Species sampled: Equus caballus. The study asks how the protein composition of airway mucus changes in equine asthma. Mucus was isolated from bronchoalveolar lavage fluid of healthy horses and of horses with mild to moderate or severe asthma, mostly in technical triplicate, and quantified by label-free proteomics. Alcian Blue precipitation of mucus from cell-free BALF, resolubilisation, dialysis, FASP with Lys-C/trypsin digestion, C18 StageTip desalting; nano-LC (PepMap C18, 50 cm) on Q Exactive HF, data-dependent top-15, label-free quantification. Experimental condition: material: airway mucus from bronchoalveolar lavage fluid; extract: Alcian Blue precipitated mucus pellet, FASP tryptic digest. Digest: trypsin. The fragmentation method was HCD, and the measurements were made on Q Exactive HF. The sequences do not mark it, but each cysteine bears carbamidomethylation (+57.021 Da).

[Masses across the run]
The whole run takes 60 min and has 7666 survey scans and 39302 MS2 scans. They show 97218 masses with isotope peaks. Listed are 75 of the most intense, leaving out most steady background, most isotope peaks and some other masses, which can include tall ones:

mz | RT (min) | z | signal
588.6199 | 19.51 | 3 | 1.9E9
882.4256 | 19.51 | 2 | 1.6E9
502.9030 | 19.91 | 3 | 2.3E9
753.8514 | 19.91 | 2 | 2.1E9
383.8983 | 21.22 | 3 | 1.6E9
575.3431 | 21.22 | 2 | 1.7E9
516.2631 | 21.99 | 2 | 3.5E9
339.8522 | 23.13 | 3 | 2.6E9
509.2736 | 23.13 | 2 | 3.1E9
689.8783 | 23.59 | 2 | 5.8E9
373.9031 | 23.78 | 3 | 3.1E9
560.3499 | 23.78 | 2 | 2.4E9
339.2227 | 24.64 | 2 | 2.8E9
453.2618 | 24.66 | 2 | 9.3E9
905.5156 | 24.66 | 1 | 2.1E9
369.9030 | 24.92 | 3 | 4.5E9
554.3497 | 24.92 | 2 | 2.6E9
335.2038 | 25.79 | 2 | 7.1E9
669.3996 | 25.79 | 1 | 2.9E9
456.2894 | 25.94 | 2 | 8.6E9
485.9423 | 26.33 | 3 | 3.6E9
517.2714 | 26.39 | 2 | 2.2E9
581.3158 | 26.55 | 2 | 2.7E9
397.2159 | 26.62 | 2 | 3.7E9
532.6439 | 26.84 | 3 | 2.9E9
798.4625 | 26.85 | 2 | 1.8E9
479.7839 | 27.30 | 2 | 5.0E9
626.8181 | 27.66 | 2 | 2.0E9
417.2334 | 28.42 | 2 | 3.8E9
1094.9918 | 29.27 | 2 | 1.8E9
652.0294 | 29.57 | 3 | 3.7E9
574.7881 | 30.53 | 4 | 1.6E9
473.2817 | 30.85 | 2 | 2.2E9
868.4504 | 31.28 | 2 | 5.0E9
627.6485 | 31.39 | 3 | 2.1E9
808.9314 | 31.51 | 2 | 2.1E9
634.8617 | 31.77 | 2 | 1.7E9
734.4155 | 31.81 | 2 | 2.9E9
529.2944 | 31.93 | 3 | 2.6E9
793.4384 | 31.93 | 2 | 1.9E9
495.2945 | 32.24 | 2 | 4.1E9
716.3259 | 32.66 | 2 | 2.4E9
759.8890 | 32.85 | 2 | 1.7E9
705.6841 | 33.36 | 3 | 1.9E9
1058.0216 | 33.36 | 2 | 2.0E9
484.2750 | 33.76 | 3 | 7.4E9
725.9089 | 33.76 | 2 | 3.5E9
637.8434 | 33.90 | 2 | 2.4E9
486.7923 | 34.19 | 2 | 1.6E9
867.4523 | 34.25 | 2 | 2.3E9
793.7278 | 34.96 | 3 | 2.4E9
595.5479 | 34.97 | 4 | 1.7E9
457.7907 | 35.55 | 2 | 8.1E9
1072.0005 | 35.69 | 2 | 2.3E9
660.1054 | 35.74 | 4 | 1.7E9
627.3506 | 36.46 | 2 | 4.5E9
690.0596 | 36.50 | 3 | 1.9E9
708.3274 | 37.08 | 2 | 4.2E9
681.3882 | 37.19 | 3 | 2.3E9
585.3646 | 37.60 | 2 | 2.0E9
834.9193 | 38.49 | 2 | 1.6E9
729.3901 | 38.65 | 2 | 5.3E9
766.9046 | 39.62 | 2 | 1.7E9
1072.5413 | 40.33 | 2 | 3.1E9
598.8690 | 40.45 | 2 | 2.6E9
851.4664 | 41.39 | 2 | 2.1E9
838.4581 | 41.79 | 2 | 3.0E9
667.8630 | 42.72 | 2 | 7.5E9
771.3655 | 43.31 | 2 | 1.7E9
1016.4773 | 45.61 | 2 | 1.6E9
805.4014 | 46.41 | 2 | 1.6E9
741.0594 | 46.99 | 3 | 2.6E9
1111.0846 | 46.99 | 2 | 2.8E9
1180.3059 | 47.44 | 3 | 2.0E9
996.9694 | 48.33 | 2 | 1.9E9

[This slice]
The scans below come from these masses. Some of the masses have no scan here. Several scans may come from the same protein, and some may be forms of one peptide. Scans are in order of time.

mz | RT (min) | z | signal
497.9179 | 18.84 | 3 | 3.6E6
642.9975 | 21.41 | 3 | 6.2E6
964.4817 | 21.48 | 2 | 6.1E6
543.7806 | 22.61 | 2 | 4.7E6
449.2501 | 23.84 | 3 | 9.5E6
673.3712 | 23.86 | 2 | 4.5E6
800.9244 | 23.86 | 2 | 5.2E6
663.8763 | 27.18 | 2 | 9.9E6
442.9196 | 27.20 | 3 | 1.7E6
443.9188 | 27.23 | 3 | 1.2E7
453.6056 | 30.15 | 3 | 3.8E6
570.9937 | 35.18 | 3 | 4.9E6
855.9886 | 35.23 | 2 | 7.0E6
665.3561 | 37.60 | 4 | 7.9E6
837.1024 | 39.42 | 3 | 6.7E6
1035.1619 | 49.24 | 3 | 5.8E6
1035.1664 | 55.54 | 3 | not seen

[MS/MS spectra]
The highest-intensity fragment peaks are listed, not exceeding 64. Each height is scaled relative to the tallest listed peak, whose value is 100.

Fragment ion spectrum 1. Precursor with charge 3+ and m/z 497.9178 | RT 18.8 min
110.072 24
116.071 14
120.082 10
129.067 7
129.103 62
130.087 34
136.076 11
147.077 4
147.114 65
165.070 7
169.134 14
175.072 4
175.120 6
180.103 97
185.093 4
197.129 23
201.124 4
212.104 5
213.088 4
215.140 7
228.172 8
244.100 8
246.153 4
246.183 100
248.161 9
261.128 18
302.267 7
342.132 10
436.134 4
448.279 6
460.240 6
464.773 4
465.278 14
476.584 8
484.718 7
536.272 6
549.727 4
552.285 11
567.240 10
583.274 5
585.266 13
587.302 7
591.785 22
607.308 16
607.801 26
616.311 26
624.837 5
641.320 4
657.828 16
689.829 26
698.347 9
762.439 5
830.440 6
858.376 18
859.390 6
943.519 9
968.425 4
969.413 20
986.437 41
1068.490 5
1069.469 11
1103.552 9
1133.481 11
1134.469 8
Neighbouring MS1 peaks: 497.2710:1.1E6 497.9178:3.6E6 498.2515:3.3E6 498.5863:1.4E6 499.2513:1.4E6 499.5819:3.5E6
Putative peptide: LM(+15.99)QCLSRPEDVK
Confidence: secure
Other possibilities: none found
Source protein: Sushi domain-containing protein (LOC106783161, F6YWC0)
Fragment annotation: 147.114 [y1], 246.183 [y2], 587.302 [y5], 830.440 [y7], 943.519 [y8], 1103.552 [y9], 552.285 [y9^2], 616.311 [y10^2], 689.829 [y11^2], 261.128 [b2], 129.103 [y1-H2O], 130.087 [y1-NH3], 228.172 [y2-H2O], 607.308 [y10-H2O^2], 607.801 [y10-NH3^2], 657.828 [y11-CH4SO^2], 197.129 [b2-CH4SO], 476.584 [prec-CH4SO^3], 342.132 [internal PED], 436.134 [internal M(+15.99)QC]

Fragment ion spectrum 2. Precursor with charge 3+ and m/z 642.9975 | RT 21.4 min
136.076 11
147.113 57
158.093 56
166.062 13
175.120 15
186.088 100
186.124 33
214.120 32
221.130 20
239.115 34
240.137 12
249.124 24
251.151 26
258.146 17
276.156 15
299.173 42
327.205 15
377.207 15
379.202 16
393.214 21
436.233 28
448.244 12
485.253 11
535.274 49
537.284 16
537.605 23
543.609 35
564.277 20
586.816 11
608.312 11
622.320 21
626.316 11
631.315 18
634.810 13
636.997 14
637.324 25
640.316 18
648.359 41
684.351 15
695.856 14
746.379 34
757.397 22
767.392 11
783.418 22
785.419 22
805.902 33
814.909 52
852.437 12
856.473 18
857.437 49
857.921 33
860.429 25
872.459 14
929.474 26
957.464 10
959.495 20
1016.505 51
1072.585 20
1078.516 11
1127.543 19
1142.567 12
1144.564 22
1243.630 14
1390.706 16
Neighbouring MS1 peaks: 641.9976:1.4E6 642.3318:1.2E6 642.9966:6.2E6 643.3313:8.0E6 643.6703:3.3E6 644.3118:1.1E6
Putative peptide: NAIHTFVQSGSHLSATEK
Confidence: secure
Other possibilities: none found
Source protein: Catalase (CAT, F7D854)
Fragment annotation: 147.113 [y1], 276.156 [y2], 377.207 [y3], 448.244 [y4], 535.274 [y5], 648.359 [y6], 785.419 [y7], 393.214 [y7^2], 872.459 [y8], 929.474 [y9], 1016.505 [y10], 1144.564 [y11], 1243.630 [y12], 622.320 [y12^2], 1390.706 [y13], 695.856 [y13^2], 746.379 [y14^2], 814.909 [y15^2], 543.609 [y15^3], 186.088 [b2], 299.173 [b3], 436.233 [b4], 537.284 [b5], 684.351 [b6], 783.418 [b7], 1142.567 [b11], 640.316 [b12^2], 258.146 [y2-H2O], 1127.543 [y11-NH3], 564.277 [y11-NH3^2], 805.902 [y15-H2O^2], 631.315 [b12-H2O^2], 158.093 [a2], 636.997 [prec-H2O^3], 637.324 [prec-NH3^3], 221.130 [internal TF-CO], 239.115 [internal HT], 249.124 [internal TF], 251.151 [internal IH], 485.253 [internal HTFV]

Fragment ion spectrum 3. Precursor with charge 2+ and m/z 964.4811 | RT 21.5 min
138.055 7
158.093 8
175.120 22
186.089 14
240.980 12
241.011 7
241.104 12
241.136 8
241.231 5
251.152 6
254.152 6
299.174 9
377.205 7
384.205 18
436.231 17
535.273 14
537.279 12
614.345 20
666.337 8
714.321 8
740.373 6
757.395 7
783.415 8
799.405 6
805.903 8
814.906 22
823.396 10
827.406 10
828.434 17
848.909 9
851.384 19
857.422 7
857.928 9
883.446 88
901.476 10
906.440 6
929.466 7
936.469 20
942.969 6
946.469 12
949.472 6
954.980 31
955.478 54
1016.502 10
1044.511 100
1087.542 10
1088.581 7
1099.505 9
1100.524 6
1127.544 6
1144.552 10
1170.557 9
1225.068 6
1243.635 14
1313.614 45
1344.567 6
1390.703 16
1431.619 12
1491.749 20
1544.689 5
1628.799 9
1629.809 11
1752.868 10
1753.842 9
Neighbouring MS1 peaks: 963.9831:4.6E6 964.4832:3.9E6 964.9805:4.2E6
Putative peptide: NAIHTFVQSGSHLSATEK via the M+1 peak
Confidence: probable
Other possibilities: none found
Source protein: Catalase (CAT, F7D854)
Fragment annotation: 377.205 [y3], 535.273 [y5], 929.466 [y9], 1016.502 [y10], 1144.552 [y11], 1243.635 [y12], 1390.703 [y13], 1491.749 [y14], 1628.799 [y15], 814.906 [y15^2], 186.089 [b2], 299.174 [b3], 436.231 [b4], 537.279 [b5], 783.415 [b7], 740.373 [b14^2], 1127.544 [y11-NH3], 805.903 [y15-H2O^2], 666.337 [b6-H2O], 158.093 [a2], 954.980 [prec-H2O^2], 955.478 [prec-NH3^2], 1629.809 [y15 M+1]

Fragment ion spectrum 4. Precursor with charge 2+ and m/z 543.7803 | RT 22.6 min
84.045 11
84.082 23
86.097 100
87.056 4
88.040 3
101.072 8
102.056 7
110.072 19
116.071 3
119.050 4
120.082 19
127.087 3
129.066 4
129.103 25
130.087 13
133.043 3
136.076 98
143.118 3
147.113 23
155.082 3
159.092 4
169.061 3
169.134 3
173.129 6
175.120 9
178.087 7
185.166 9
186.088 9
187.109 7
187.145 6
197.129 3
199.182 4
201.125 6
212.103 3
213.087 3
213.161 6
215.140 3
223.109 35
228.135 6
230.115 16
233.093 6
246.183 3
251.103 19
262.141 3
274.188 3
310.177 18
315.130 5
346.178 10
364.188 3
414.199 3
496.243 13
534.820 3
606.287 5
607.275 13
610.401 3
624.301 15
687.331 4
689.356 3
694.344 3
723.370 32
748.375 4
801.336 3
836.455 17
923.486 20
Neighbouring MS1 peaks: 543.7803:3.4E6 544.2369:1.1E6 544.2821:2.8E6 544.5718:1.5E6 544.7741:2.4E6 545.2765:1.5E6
Putative peptide: YSIVQGEYK
Confidence: secure
Other possibilities: none found
Source protein: Cadherin-5 (CDH5, F7AWA5)
Fragment annotation: 147.113 [y1], 310.177 [y2], 496.243 [y4], 624.301 [y5], 723.370 [y6], 836.455 [y7], 923.486 [y8], 251.103 [b2], 364.188 [b3], 129.103 [y1-H2O], 130.087 [y1-NH3], 606.287 [y5-H2O], 607.275 [y5-NH3], 233.093 [b2-H2O], 346.178 [b3-H2O], 223.109 [a2], 173.129 [internal SI-CO], 185.166 [internal IV-CO], 186.088 [internal QG], 201.125 [internal SI], 213.161 [internal IV], 228.135 [internal VQ], 315.130 [internal QGE], 414.199 [internal VQGE], 84.045 [Imm-E-H2O], 84.082 [Imm-K-NH3], 86.097 [Imm-L/I], 101.072 [Imm-Q], 102.056 [Imm-E], 136.076 [Imm-Y]

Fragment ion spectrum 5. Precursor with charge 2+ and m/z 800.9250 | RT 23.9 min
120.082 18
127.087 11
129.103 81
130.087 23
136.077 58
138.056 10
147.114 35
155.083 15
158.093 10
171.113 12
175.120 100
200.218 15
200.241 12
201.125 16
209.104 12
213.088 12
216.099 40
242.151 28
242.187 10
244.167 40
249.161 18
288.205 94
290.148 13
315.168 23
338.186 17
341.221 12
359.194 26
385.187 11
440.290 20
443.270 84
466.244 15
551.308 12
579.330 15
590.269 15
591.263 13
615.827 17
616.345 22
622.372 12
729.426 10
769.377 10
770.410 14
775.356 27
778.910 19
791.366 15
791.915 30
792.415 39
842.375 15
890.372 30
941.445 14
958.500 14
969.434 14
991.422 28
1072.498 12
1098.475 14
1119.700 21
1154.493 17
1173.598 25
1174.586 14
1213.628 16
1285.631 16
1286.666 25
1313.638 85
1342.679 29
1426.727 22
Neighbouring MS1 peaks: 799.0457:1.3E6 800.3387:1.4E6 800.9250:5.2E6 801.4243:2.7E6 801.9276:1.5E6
Putative peptide: IQEETDRLAQELR
Confidence: secure
Other possibilities: none found
Source protein: V-type proton ATPase subunit a (TCIRG1, F6T0R5)
Fragment annotation: 175.120 [y1], 288.205 [y2], 616.345 [y5], 729.426 [y6], 443.270 [y7^2], 551.308 [y9^2], 615.827 [y10^2], 242.151 [b2], 1313.638 [b11], 1426.727 [b12], 158.093 [y1-NH3], 1213.628 [y10-NH3], 791.915 [prec-H2O^2], 792.415 [prec-NH3^2]

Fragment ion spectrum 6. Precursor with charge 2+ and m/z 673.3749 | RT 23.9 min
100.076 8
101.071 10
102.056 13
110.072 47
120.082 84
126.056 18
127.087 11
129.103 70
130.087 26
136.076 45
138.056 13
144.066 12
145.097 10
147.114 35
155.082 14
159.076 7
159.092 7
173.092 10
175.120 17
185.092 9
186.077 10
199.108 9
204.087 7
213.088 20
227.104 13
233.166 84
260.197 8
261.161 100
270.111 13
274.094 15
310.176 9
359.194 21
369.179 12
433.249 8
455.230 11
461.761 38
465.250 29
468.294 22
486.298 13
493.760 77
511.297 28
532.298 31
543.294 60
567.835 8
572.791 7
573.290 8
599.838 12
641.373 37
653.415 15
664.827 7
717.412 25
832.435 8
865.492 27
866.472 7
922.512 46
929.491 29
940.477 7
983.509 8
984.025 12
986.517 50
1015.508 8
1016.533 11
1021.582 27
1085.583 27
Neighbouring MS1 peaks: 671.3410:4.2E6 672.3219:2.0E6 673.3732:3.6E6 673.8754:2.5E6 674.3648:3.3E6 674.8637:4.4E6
Putative peptide: FLVGPDGKPIM(+15.99)R
Confidence: secure
Other possibilities: none found
Source protein: Glutathione peroxidase (GPX3, A0A9L0SW24)
Fragment annotation: 175.120 [y1], 532.298 [y4], 717.412 [y6], 832.435 [y7], 929.491 [y8], 465.250 [y8^2], 986.517 [y9], 493.760 [y9^2], 1085.583 [y10], 543.294 [y10^2], 599.838 [y11^2], 261.161 [b2], 468.294 [y4-CH4SO], 653.415 [y6-CH4SO], 865.492 [y8-CH4SO], 433.249 [y8-CH4SO^2], 922.512 [y9-CH4SO], 461.761 [y9-CH4SO^2], 1021.582 [y10-CH4SO], 511.297 [y10-CH4SO^2], 567.835 [y11-CH4SO^2], 233.166 [a2], 641.373 [prec-CH4SO^2], 127.087 [internal GP-CO], 155.082 [internal GP], 185.092 [internal PD-CO], 213.088 [internal PD], 270.111 [internal GPD], 369.179 [internal VGPD], 120.082 [Imm-F]

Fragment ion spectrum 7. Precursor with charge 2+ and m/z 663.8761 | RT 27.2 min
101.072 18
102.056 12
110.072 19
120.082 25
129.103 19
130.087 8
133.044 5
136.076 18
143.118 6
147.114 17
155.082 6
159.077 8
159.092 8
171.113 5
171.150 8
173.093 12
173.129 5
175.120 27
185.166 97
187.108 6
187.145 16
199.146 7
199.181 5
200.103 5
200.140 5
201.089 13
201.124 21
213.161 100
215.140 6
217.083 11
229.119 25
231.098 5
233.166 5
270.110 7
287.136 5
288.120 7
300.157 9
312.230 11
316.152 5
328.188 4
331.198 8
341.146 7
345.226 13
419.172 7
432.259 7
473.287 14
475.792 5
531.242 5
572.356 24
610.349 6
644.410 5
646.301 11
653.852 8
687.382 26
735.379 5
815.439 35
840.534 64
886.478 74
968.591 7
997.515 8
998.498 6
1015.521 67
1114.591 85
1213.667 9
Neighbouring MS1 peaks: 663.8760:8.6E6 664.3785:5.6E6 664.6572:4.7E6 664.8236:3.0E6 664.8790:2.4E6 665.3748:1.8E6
Putative peptide: IVVEAQDVQGLR
Confidence: secure
Other possibilities: none found
Source protein: Cadherin-5 (CDH5, F7AWA5)
Fragment annotation: 175.120 [y1], 345.226 [y3], 473.287 [y4], 572.356 [y5], 687.382 [y6], 815.439 [y7], 886.478 [y8], 1015.521 [y9], 1114.591 [y10], 1213.667 [y11], 213.161 [b2], 312.230 [b3], 997.515 [y9-H2O], 998.498 [y9-NH3], 185.166 [a2], 143.118 [internal GL-CO], 171.113 [internal GL], 171.150 [internal VV-CO], 173.093 [internal EA-CO], 199.146 [internal VV], 200.103 [internal AQ], 201.089 [internal EA], 201.124 [internal VE-CO], 229.119 [internal VE], 300.157 [internal VEA], 328.188 [internal VVE], 101.072 [Imm-Q], 102.056 [Imm-E]

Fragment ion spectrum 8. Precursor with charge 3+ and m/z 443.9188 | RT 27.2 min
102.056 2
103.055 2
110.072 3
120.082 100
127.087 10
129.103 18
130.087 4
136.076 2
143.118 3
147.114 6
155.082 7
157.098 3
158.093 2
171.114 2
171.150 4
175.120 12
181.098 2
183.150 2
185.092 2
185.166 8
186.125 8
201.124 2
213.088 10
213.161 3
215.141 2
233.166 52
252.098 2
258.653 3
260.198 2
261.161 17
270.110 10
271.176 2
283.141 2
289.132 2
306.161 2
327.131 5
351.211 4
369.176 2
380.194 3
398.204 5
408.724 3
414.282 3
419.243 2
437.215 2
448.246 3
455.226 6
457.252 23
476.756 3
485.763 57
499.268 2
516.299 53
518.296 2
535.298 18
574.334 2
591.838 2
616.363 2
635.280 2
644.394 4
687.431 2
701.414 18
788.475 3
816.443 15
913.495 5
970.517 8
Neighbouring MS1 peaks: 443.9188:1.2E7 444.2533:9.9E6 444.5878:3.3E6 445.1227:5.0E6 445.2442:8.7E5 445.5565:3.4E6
Compared with scan 6, the neutral mass is about 16.00 Da lighter. Shared peaks include scan 6's b2 and y1. Shifted by that mass, divided by the ion's charge: that scan's y4 to 516.299, y6 to 701.414, y7 to 816.443, y8 to 913.495, y8^2 to 457.252.
Putative peptide: FLVGPDGKPIMR
Confidence: secure
Other possibilities: none found
Source protein: Glutathione peroxidase (GPX3, A0A9L0SW24)
Fragment annotation: 175.120 [y1], 306.161 [y2], 419.243 [y3], 516.299 [y4], 258.653 [y4^2], 644.394 [y5], 701.414 [y6], 351.211 [y6^2], 816.443 [y7], 408.724 [y7^2], 913.495 [y8], 457.252 [y8^2], 970.517 [y9], 485.763 [y9^2], 535.298 [y10^2], 591.838 [y11^2], 261.161 [b2], 158.093 [y1-NH3], 289.132 [y2-NH3], 499.268 [y4-NH3], 448.246 [y8-H2O^2], 476.756 [y9-H2O^2], 233.166 [a2], 127.087 [internal GP-CO], 129.103 [internal VG-CO], 155.082 [internal GP], 157.098 [internal VG], 185.092 [internal PD-CO], 185.166 [internal LV-CO], 186.125 [internal GK], 213.088 [internal PD], 213.161 [internal LV], 270.110 [internal GPD], 327.131 [internal GPDG], 369.176 [internal VGPD], 398.204 [internal PDGK], 120.082 [Imm-F]

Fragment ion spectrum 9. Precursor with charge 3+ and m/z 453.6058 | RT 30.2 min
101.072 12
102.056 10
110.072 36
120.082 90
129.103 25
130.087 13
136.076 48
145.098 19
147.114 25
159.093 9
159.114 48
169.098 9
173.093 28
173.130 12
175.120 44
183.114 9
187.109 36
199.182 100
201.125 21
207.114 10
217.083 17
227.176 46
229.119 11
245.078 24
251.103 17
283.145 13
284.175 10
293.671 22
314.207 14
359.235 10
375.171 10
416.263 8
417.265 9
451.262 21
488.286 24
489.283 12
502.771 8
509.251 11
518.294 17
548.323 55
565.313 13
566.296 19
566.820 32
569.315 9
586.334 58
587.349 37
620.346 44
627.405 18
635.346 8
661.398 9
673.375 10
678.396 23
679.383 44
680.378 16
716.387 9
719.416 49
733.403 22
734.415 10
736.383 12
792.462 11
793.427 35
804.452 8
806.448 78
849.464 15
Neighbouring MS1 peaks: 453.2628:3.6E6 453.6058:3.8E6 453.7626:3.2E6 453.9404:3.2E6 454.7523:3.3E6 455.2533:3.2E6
Putative peptide: LLPPWQVQIHK
Confidence: probable
Other possibilities: none found
Source protein: V-type proton ATPase subunit a (TCIRG1, F6T0R5)
Fragment annotation: 147.114 [y1], 284.175 [y2], 518.294 [y8^2], 566.820 [y9^2], 227.176 [b2], 129.103 [y1-H2O], 130.087 [y1-NH3], 199.182 [a2], 101.072 [Imm-Q], 110.072 [Imm-H], 159.093 [Imm-W]

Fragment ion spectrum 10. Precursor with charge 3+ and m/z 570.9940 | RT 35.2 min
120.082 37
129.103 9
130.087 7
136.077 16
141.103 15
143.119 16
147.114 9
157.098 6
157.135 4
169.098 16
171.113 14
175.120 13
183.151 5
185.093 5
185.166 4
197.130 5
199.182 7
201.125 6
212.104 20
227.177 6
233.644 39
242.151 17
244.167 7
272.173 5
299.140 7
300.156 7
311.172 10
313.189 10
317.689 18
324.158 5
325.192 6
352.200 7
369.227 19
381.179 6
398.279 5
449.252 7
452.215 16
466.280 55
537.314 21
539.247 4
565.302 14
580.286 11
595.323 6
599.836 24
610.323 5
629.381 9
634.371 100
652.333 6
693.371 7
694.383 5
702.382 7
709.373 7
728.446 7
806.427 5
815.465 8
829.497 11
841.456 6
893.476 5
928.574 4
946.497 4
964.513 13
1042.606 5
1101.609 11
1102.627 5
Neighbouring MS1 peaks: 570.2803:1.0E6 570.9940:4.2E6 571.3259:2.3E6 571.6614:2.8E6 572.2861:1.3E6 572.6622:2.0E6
Putative peptide: AGLALSPPEGALPAPPPR
Confidence: secure
Other possibilities: none found
Source protein: V-type proton ATPase subunit a (TCIRG1, F6T0R5)
Fragment annotation: 175.120 [y1], 272.173 [y2], 369.227 [y3], 466.280 [y4], 233.644 [y4^2], 537.314 [y5], 634.371 [y6], 317.689 [y6^2], 1101.609 [y11], 599.836 [y12^2], 242.151 [b3], 313.189 [b4], 893.476 [b10], 964.513 [b11], 352.200 [y3-NH3], 449.252 [y4-NH3], 946.497 [b11-H2O], 141.103 [internal PA-CO], 143.119 [internal GL-CO], 157.098 [internal SP-CO], 169.098 [internal PA], 171.113 [internal GL], 185.093 [internal SP], 201.125 [internal LS], 324.158 [internal PPE], 381.179 [internal PPEG], 452.215 [internal PPEGA], 565.302 [internal PPEGAL]

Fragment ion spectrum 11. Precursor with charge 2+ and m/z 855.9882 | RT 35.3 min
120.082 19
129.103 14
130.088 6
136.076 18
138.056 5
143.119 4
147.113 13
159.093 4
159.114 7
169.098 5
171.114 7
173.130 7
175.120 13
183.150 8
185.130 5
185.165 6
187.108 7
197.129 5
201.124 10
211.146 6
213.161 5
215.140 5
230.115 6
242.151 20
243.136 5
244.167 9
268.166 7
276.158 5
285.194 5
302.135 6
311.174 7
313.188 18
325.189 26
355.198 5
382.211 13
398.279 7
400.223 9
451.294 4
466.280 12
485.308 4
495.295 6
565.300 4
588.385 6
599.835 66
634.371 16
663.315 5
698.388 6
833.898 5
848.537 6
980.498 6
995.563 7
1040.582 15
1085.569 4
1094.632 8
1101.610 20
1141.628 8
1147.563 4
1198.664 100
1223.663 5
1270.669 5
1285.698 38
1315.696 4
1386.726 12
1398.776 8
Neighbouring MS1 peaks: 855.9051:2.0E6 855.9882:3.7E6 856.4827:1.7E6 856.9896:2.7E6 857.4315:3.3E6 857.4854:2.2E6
Same neutral mass as scan 10, at another charge and at about the same time. Shared peaks include that scan's b3, b4, y1, y4, y6, y11 and y12^2.
Putative peptide: AGLALSPPEGALPAPPPR
Confidence: probable
Other possibilities: none found
Source protein: V-type proton ATPase subunit a (TCIRG1, F6T0R5)
Fragment annotation: 175.120 [y1], 466.280 [y4], 634.371 [y6], 1101.610 [y11], 1198.664 [y12], 599.835 [y12^2], 1285.698 [y13], 1398.776 [y14], 242.151 [b3], 313.188 [b4], 495.295 [b6-H2O], 285.194 [a4], 143.119 [internal GL-CO], 169.098 [internal PA], 171.114 [internal GL], 173.130 [internal LS-CO], 183.150 [internal LP-CO], 185.130 [internal LA], 201.124 [internal LS], 211.146 [internal LP], 565.300 [internal PPEGAL]

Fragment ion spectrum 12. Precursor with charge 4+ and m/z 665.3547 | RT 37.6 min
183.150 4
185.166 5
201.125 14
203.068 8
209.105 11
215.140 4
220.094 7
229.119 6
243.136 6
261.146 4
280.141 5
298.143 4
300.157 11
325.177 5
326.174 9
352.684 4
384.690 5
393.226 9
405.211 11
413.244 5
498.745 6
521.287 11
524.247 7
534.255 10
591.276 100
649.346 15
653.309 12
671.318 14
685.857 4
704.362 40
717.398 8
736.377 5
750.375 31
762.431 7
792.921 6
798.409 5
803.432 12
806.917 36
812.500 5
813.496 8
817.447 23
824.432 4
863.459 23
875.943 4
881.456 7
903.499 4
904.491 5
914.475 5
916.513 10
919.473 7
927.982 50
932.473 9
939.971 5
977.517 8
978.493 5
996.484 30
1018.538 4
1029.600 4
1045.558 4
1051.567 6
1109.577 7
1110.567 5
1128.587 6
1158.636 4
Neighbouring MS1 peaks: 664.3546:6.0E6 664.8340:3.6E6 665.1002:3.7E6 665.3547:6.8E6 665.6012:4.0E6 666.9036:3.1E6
Putative peptide: HAALQQLQQQSHELLEVLGETER via the M+1 peak
Confidence: secure
Other possibilities: none found
Source protein: V-type proton ATPase subunit a (TCIRG1, F6T0R5)
Fragment annotation: 405.211 [y3], 534.255 [y4], 591.276 [y5], 704.362 [y6], 352.684 [y6^2], 803.432 [y7], 932.473 [y8], 1045.558 [y9], 1158.636 [y10], 209.105 [b2], 280.141 [b3], 393.226 [b4], 521.287 [b5], 261.146 [b5^2], 649.346 [b6], 325.177 [b6^2], 762.431 [b7], 685.857 [b12^2], 750.375 [b13^2], 806.917 [b14^2], 863.459 [b15^2], 927.982 [b16^2], 977.517 [b17^2], 875.943 [y15-NH3^2], 939.971 [y16-NH3^2], 1128.587 [b10-H2O], 798.409 [b14-NH3^2], 919.473 [b16-NH3^2], 201.125 [internal EV-CO], 215.140 [internal EL-CO], 229.119 [internal EV], 243.136 [internal EL], 300.157 [internal LGE]

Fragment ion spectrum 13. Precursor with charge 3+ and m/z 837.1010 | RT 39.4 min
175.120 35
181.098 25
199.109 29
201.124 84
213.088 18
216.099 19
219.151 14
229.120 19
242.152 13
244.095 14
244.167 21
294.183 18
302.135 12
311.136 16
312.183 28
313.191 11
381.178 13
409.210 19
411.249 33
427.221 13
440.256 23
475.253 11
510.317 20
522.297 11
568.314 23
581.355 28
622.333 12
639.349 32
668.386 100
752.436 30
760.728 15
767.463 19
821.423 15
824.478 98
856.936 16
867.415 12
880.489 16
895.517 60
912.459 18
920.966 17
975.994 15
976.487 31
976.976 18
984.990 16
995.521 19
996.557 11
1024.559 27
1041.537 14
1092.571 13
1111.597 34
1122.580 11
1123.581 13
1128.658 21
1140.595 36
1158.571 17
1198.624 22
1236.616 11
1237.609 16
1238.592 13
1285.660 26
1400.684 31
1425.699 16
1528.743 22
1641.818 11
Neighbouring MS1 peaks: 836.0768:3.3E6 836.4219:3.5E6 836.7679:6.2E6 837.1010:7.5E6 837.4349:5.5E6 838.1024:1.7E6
Putative peptide: DLPTLQQALQDSSSEAGVSAVVHR via the M+1 peak
Confidence: secure
Other possibilities: none found
Source protein: V-type proton ATPase subunit a (TCIRG1, F6T0R5)
Fragment annotation: 175.120 [y1], 312.183 [y2], 411.249 [y3], 510.317 [y4], 581.355 [y5], 668.386 [y6], 767.463 [y7], 824.478 [y8], 895.517 [y9], 1024.559 [y10], 1111.597 [y11], 1198.624 [y12], 1285.660 [y13], 1400.684 [y14], 1528.743 [y15], 1641.818 [y16], 821.423 [y16^2], 856.936 [y17^2], 920.966 [y18^2], 984.990 [y19^2], 1041.537 [y20^2], 1140.595 [y22^2], 760.728 [y22^3], 229.120 [b2], 427.221 [b4], 912.459 [y18-NH3^2], 975.994 [y19-H2O^2], 976.487 [y19-NH3^2], 409.210 [b4-H2O], 522.297 [b5-H2O], 201.124 [a2], 181.098 [internal PT-H2O], 199.109 [internal PT], 216.099 [internal QD-CO], 242.152 [internal LQ], 244.095 [internal QD], 313.191 [internal QAL], 440.256 [internal PTLQ], 568.314 [internal PTLQQ], 639.349 [internal PTLQQA]

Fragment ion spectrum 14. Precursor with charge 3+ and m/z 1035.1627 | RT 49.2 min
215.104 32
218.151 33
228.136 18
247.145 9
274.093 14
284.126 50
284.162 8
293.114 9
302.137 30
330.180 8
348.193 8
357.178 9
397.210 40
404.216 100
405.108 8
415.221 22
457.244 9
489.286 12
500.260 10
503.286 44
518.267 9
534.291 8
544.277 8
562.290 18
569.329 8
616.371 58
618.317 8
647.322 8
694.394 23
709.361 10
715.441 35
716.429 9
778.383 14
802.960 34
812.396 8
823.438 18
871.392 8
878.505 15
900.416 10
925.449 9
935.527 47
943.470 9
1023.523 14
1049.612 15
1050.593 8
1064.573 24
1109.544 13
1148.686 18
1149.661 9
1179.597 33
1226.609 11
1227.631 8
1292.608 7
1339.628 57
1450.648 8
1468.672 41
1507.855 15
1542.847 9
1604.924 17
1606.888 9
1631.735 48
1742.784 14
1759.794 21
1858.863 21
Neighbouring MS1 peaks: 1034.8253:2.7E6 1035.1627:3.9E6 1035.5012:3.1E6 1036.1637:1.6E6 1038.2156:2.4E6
Putative peptide: DVSLFFSFTTVVQYECDEGYVLVGEAK via the M+1 peak
Confidence: secure
Other possibilities: none found
Source protein: Sushi domain-containing protein (LOC106783161, F6YWC0)
Fragment annotation: 218.151 [y2], 404.216 [y4], 503.286 [y5], 616.371 [y6], 715.441 [y7], 878.505 [y8], 935.527 [y9], 1064.573 [y10], 1179.597 [y11], 1339.628 [y12], 1468.672 [y13], 1631.735 [y14], 1759.794 [y15], 1858.863 [y16], 215.104 [b2], 302.137 [b3], 415.221 [b4], 562.290 [b5], 709.361 [b6], 943.470 [b8], 1742.784 [y15-NH3], 871.392 [y15-H2O^2], 284.126 [b3-H2O], 397.210 [b4-H2O], 544.277 [b5-H2O], 778.383 [b7-H2O], 925.449 [b8-H2O], 1226.609 [b11-H2O], 228.136 [internal VQ], 293.114 [internal YE], 348.193 [internal SLF], 357.178 [internal VGEA], 405.108 [internal ECD]

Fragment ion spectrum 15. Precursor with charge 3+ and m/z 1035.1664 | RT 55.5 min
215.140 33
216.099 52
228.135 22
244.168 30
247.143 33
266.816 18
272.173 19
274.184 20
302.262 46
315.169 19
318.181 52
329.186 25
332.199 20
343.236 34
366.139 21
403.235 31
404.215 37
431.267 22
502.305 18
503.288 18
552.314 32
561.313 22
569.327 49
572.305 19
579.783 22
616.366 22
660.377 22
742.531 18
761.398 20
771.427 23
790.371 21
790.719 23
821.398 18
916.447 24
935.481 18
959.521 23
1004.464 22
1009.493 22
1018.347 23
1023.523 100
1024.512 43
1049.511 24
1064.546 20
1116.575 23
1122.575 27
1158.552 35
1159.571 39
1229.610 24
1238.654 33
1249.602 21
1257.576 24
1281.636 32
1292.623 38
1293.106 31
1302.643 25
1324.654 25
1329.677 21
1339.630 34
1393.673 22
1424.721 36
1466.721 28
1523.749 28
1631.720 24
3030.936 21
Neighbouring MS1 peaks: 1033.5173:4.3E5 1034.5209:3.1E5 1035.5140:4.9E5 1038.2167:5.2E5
Putative peptide: DVSLFFSFTTVVQYECDEGYVLVGEAK via the M+1 peak
Confidence: uncertain
Other possibilities: none found
Source protein: Sushi domain-containing protein (LOC106783161, F6YWC0), if the peptide is right
Fragment annotation: 404.215 [y4], 503.288 [y5], 616.366 [y6], 1064.546 [y10], 1339.630 [y12], 1631.720 [y14], 329.186 [y3-H2O]

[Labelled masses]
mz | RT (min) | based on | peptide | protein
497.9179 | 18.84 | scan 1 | LM(+15.99)QCLSRPEDVK | Sushi domain-containing protein (F6YWC0)
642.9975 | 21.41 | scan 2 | NAIHTFVQSGSHLSATEK | CAT
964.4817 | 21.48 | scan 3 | NAIHTFVQSGSHLSATEK via the M+1 peak | CAT
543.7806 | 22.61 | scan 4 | YSIVQGEYK | CDH5
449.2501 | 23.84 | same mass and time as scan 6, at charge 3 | FLVGPDGKPIM(+15.99)R | GPX3
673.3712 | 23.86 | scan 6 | FLVGPDGKPIM(+15.99)R | GPX3
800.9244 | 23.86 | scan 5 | IQEETDRLAQELR | TCIRG1
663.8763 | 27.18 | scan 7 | IVVEAQDVQGLR | CDH5
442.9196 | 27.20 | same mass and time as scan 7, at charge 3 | IVVEAQDVQGLR | CDH5
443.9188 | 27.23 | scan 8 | FLVGPDGKPIMR | GPX3
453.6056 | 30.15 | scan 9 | LLPPWQVQIHK | TCIRG1
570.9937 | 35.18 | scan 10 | AGLALSPPEGALPAPPPR | TCIRG1
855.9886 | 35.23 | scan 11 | AGLALSPPEGALPAPPPR | TCIRG1
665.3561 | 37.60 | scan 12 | HAALQQLQQQSHELLEVLGETER via the M+1 peak | TCIRG1
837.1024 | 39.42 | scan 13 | DLPTLQQALQDSSSEAGVSAVVHR via the M+1 peak | TCIRG1
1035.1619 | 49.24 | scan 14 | DVSLFFSFTTVVQYECDEGYVLVGEAK via the M+1 peak | Sushi domain-containing protein (F6YWC0)
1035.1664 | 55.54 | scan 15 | DVSLFFSFTTVVQYECDEGYVLVGEAK via the M+1 peak (uncertain) | Sushi domain-containing protein (F6YWC0), if the peptide is right

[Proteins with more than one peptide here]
- Scans 1 and 14: 2 peptides of Sushi domain-containing protein (LOC106783161, F6YWC0). These scans cover residues 47-73 and 163-174 of its 193 residues. Scan 15 may belong here too.
- Scans 4 and 7: 2 peptides of Cadherin-5 (CDH5, F7AWA5). These scans cover residues 289-300 and 359-367 of its 850 residues.
- Scans 5, 9, 10, 11, 12 and 13: 5 peptides of V-type proton ATPase subunit a (TCIRG1, F6T0R5). These scans cover residues 128-145, 150-162, 307-329, 341-351 and 381-404 of its 883 residues.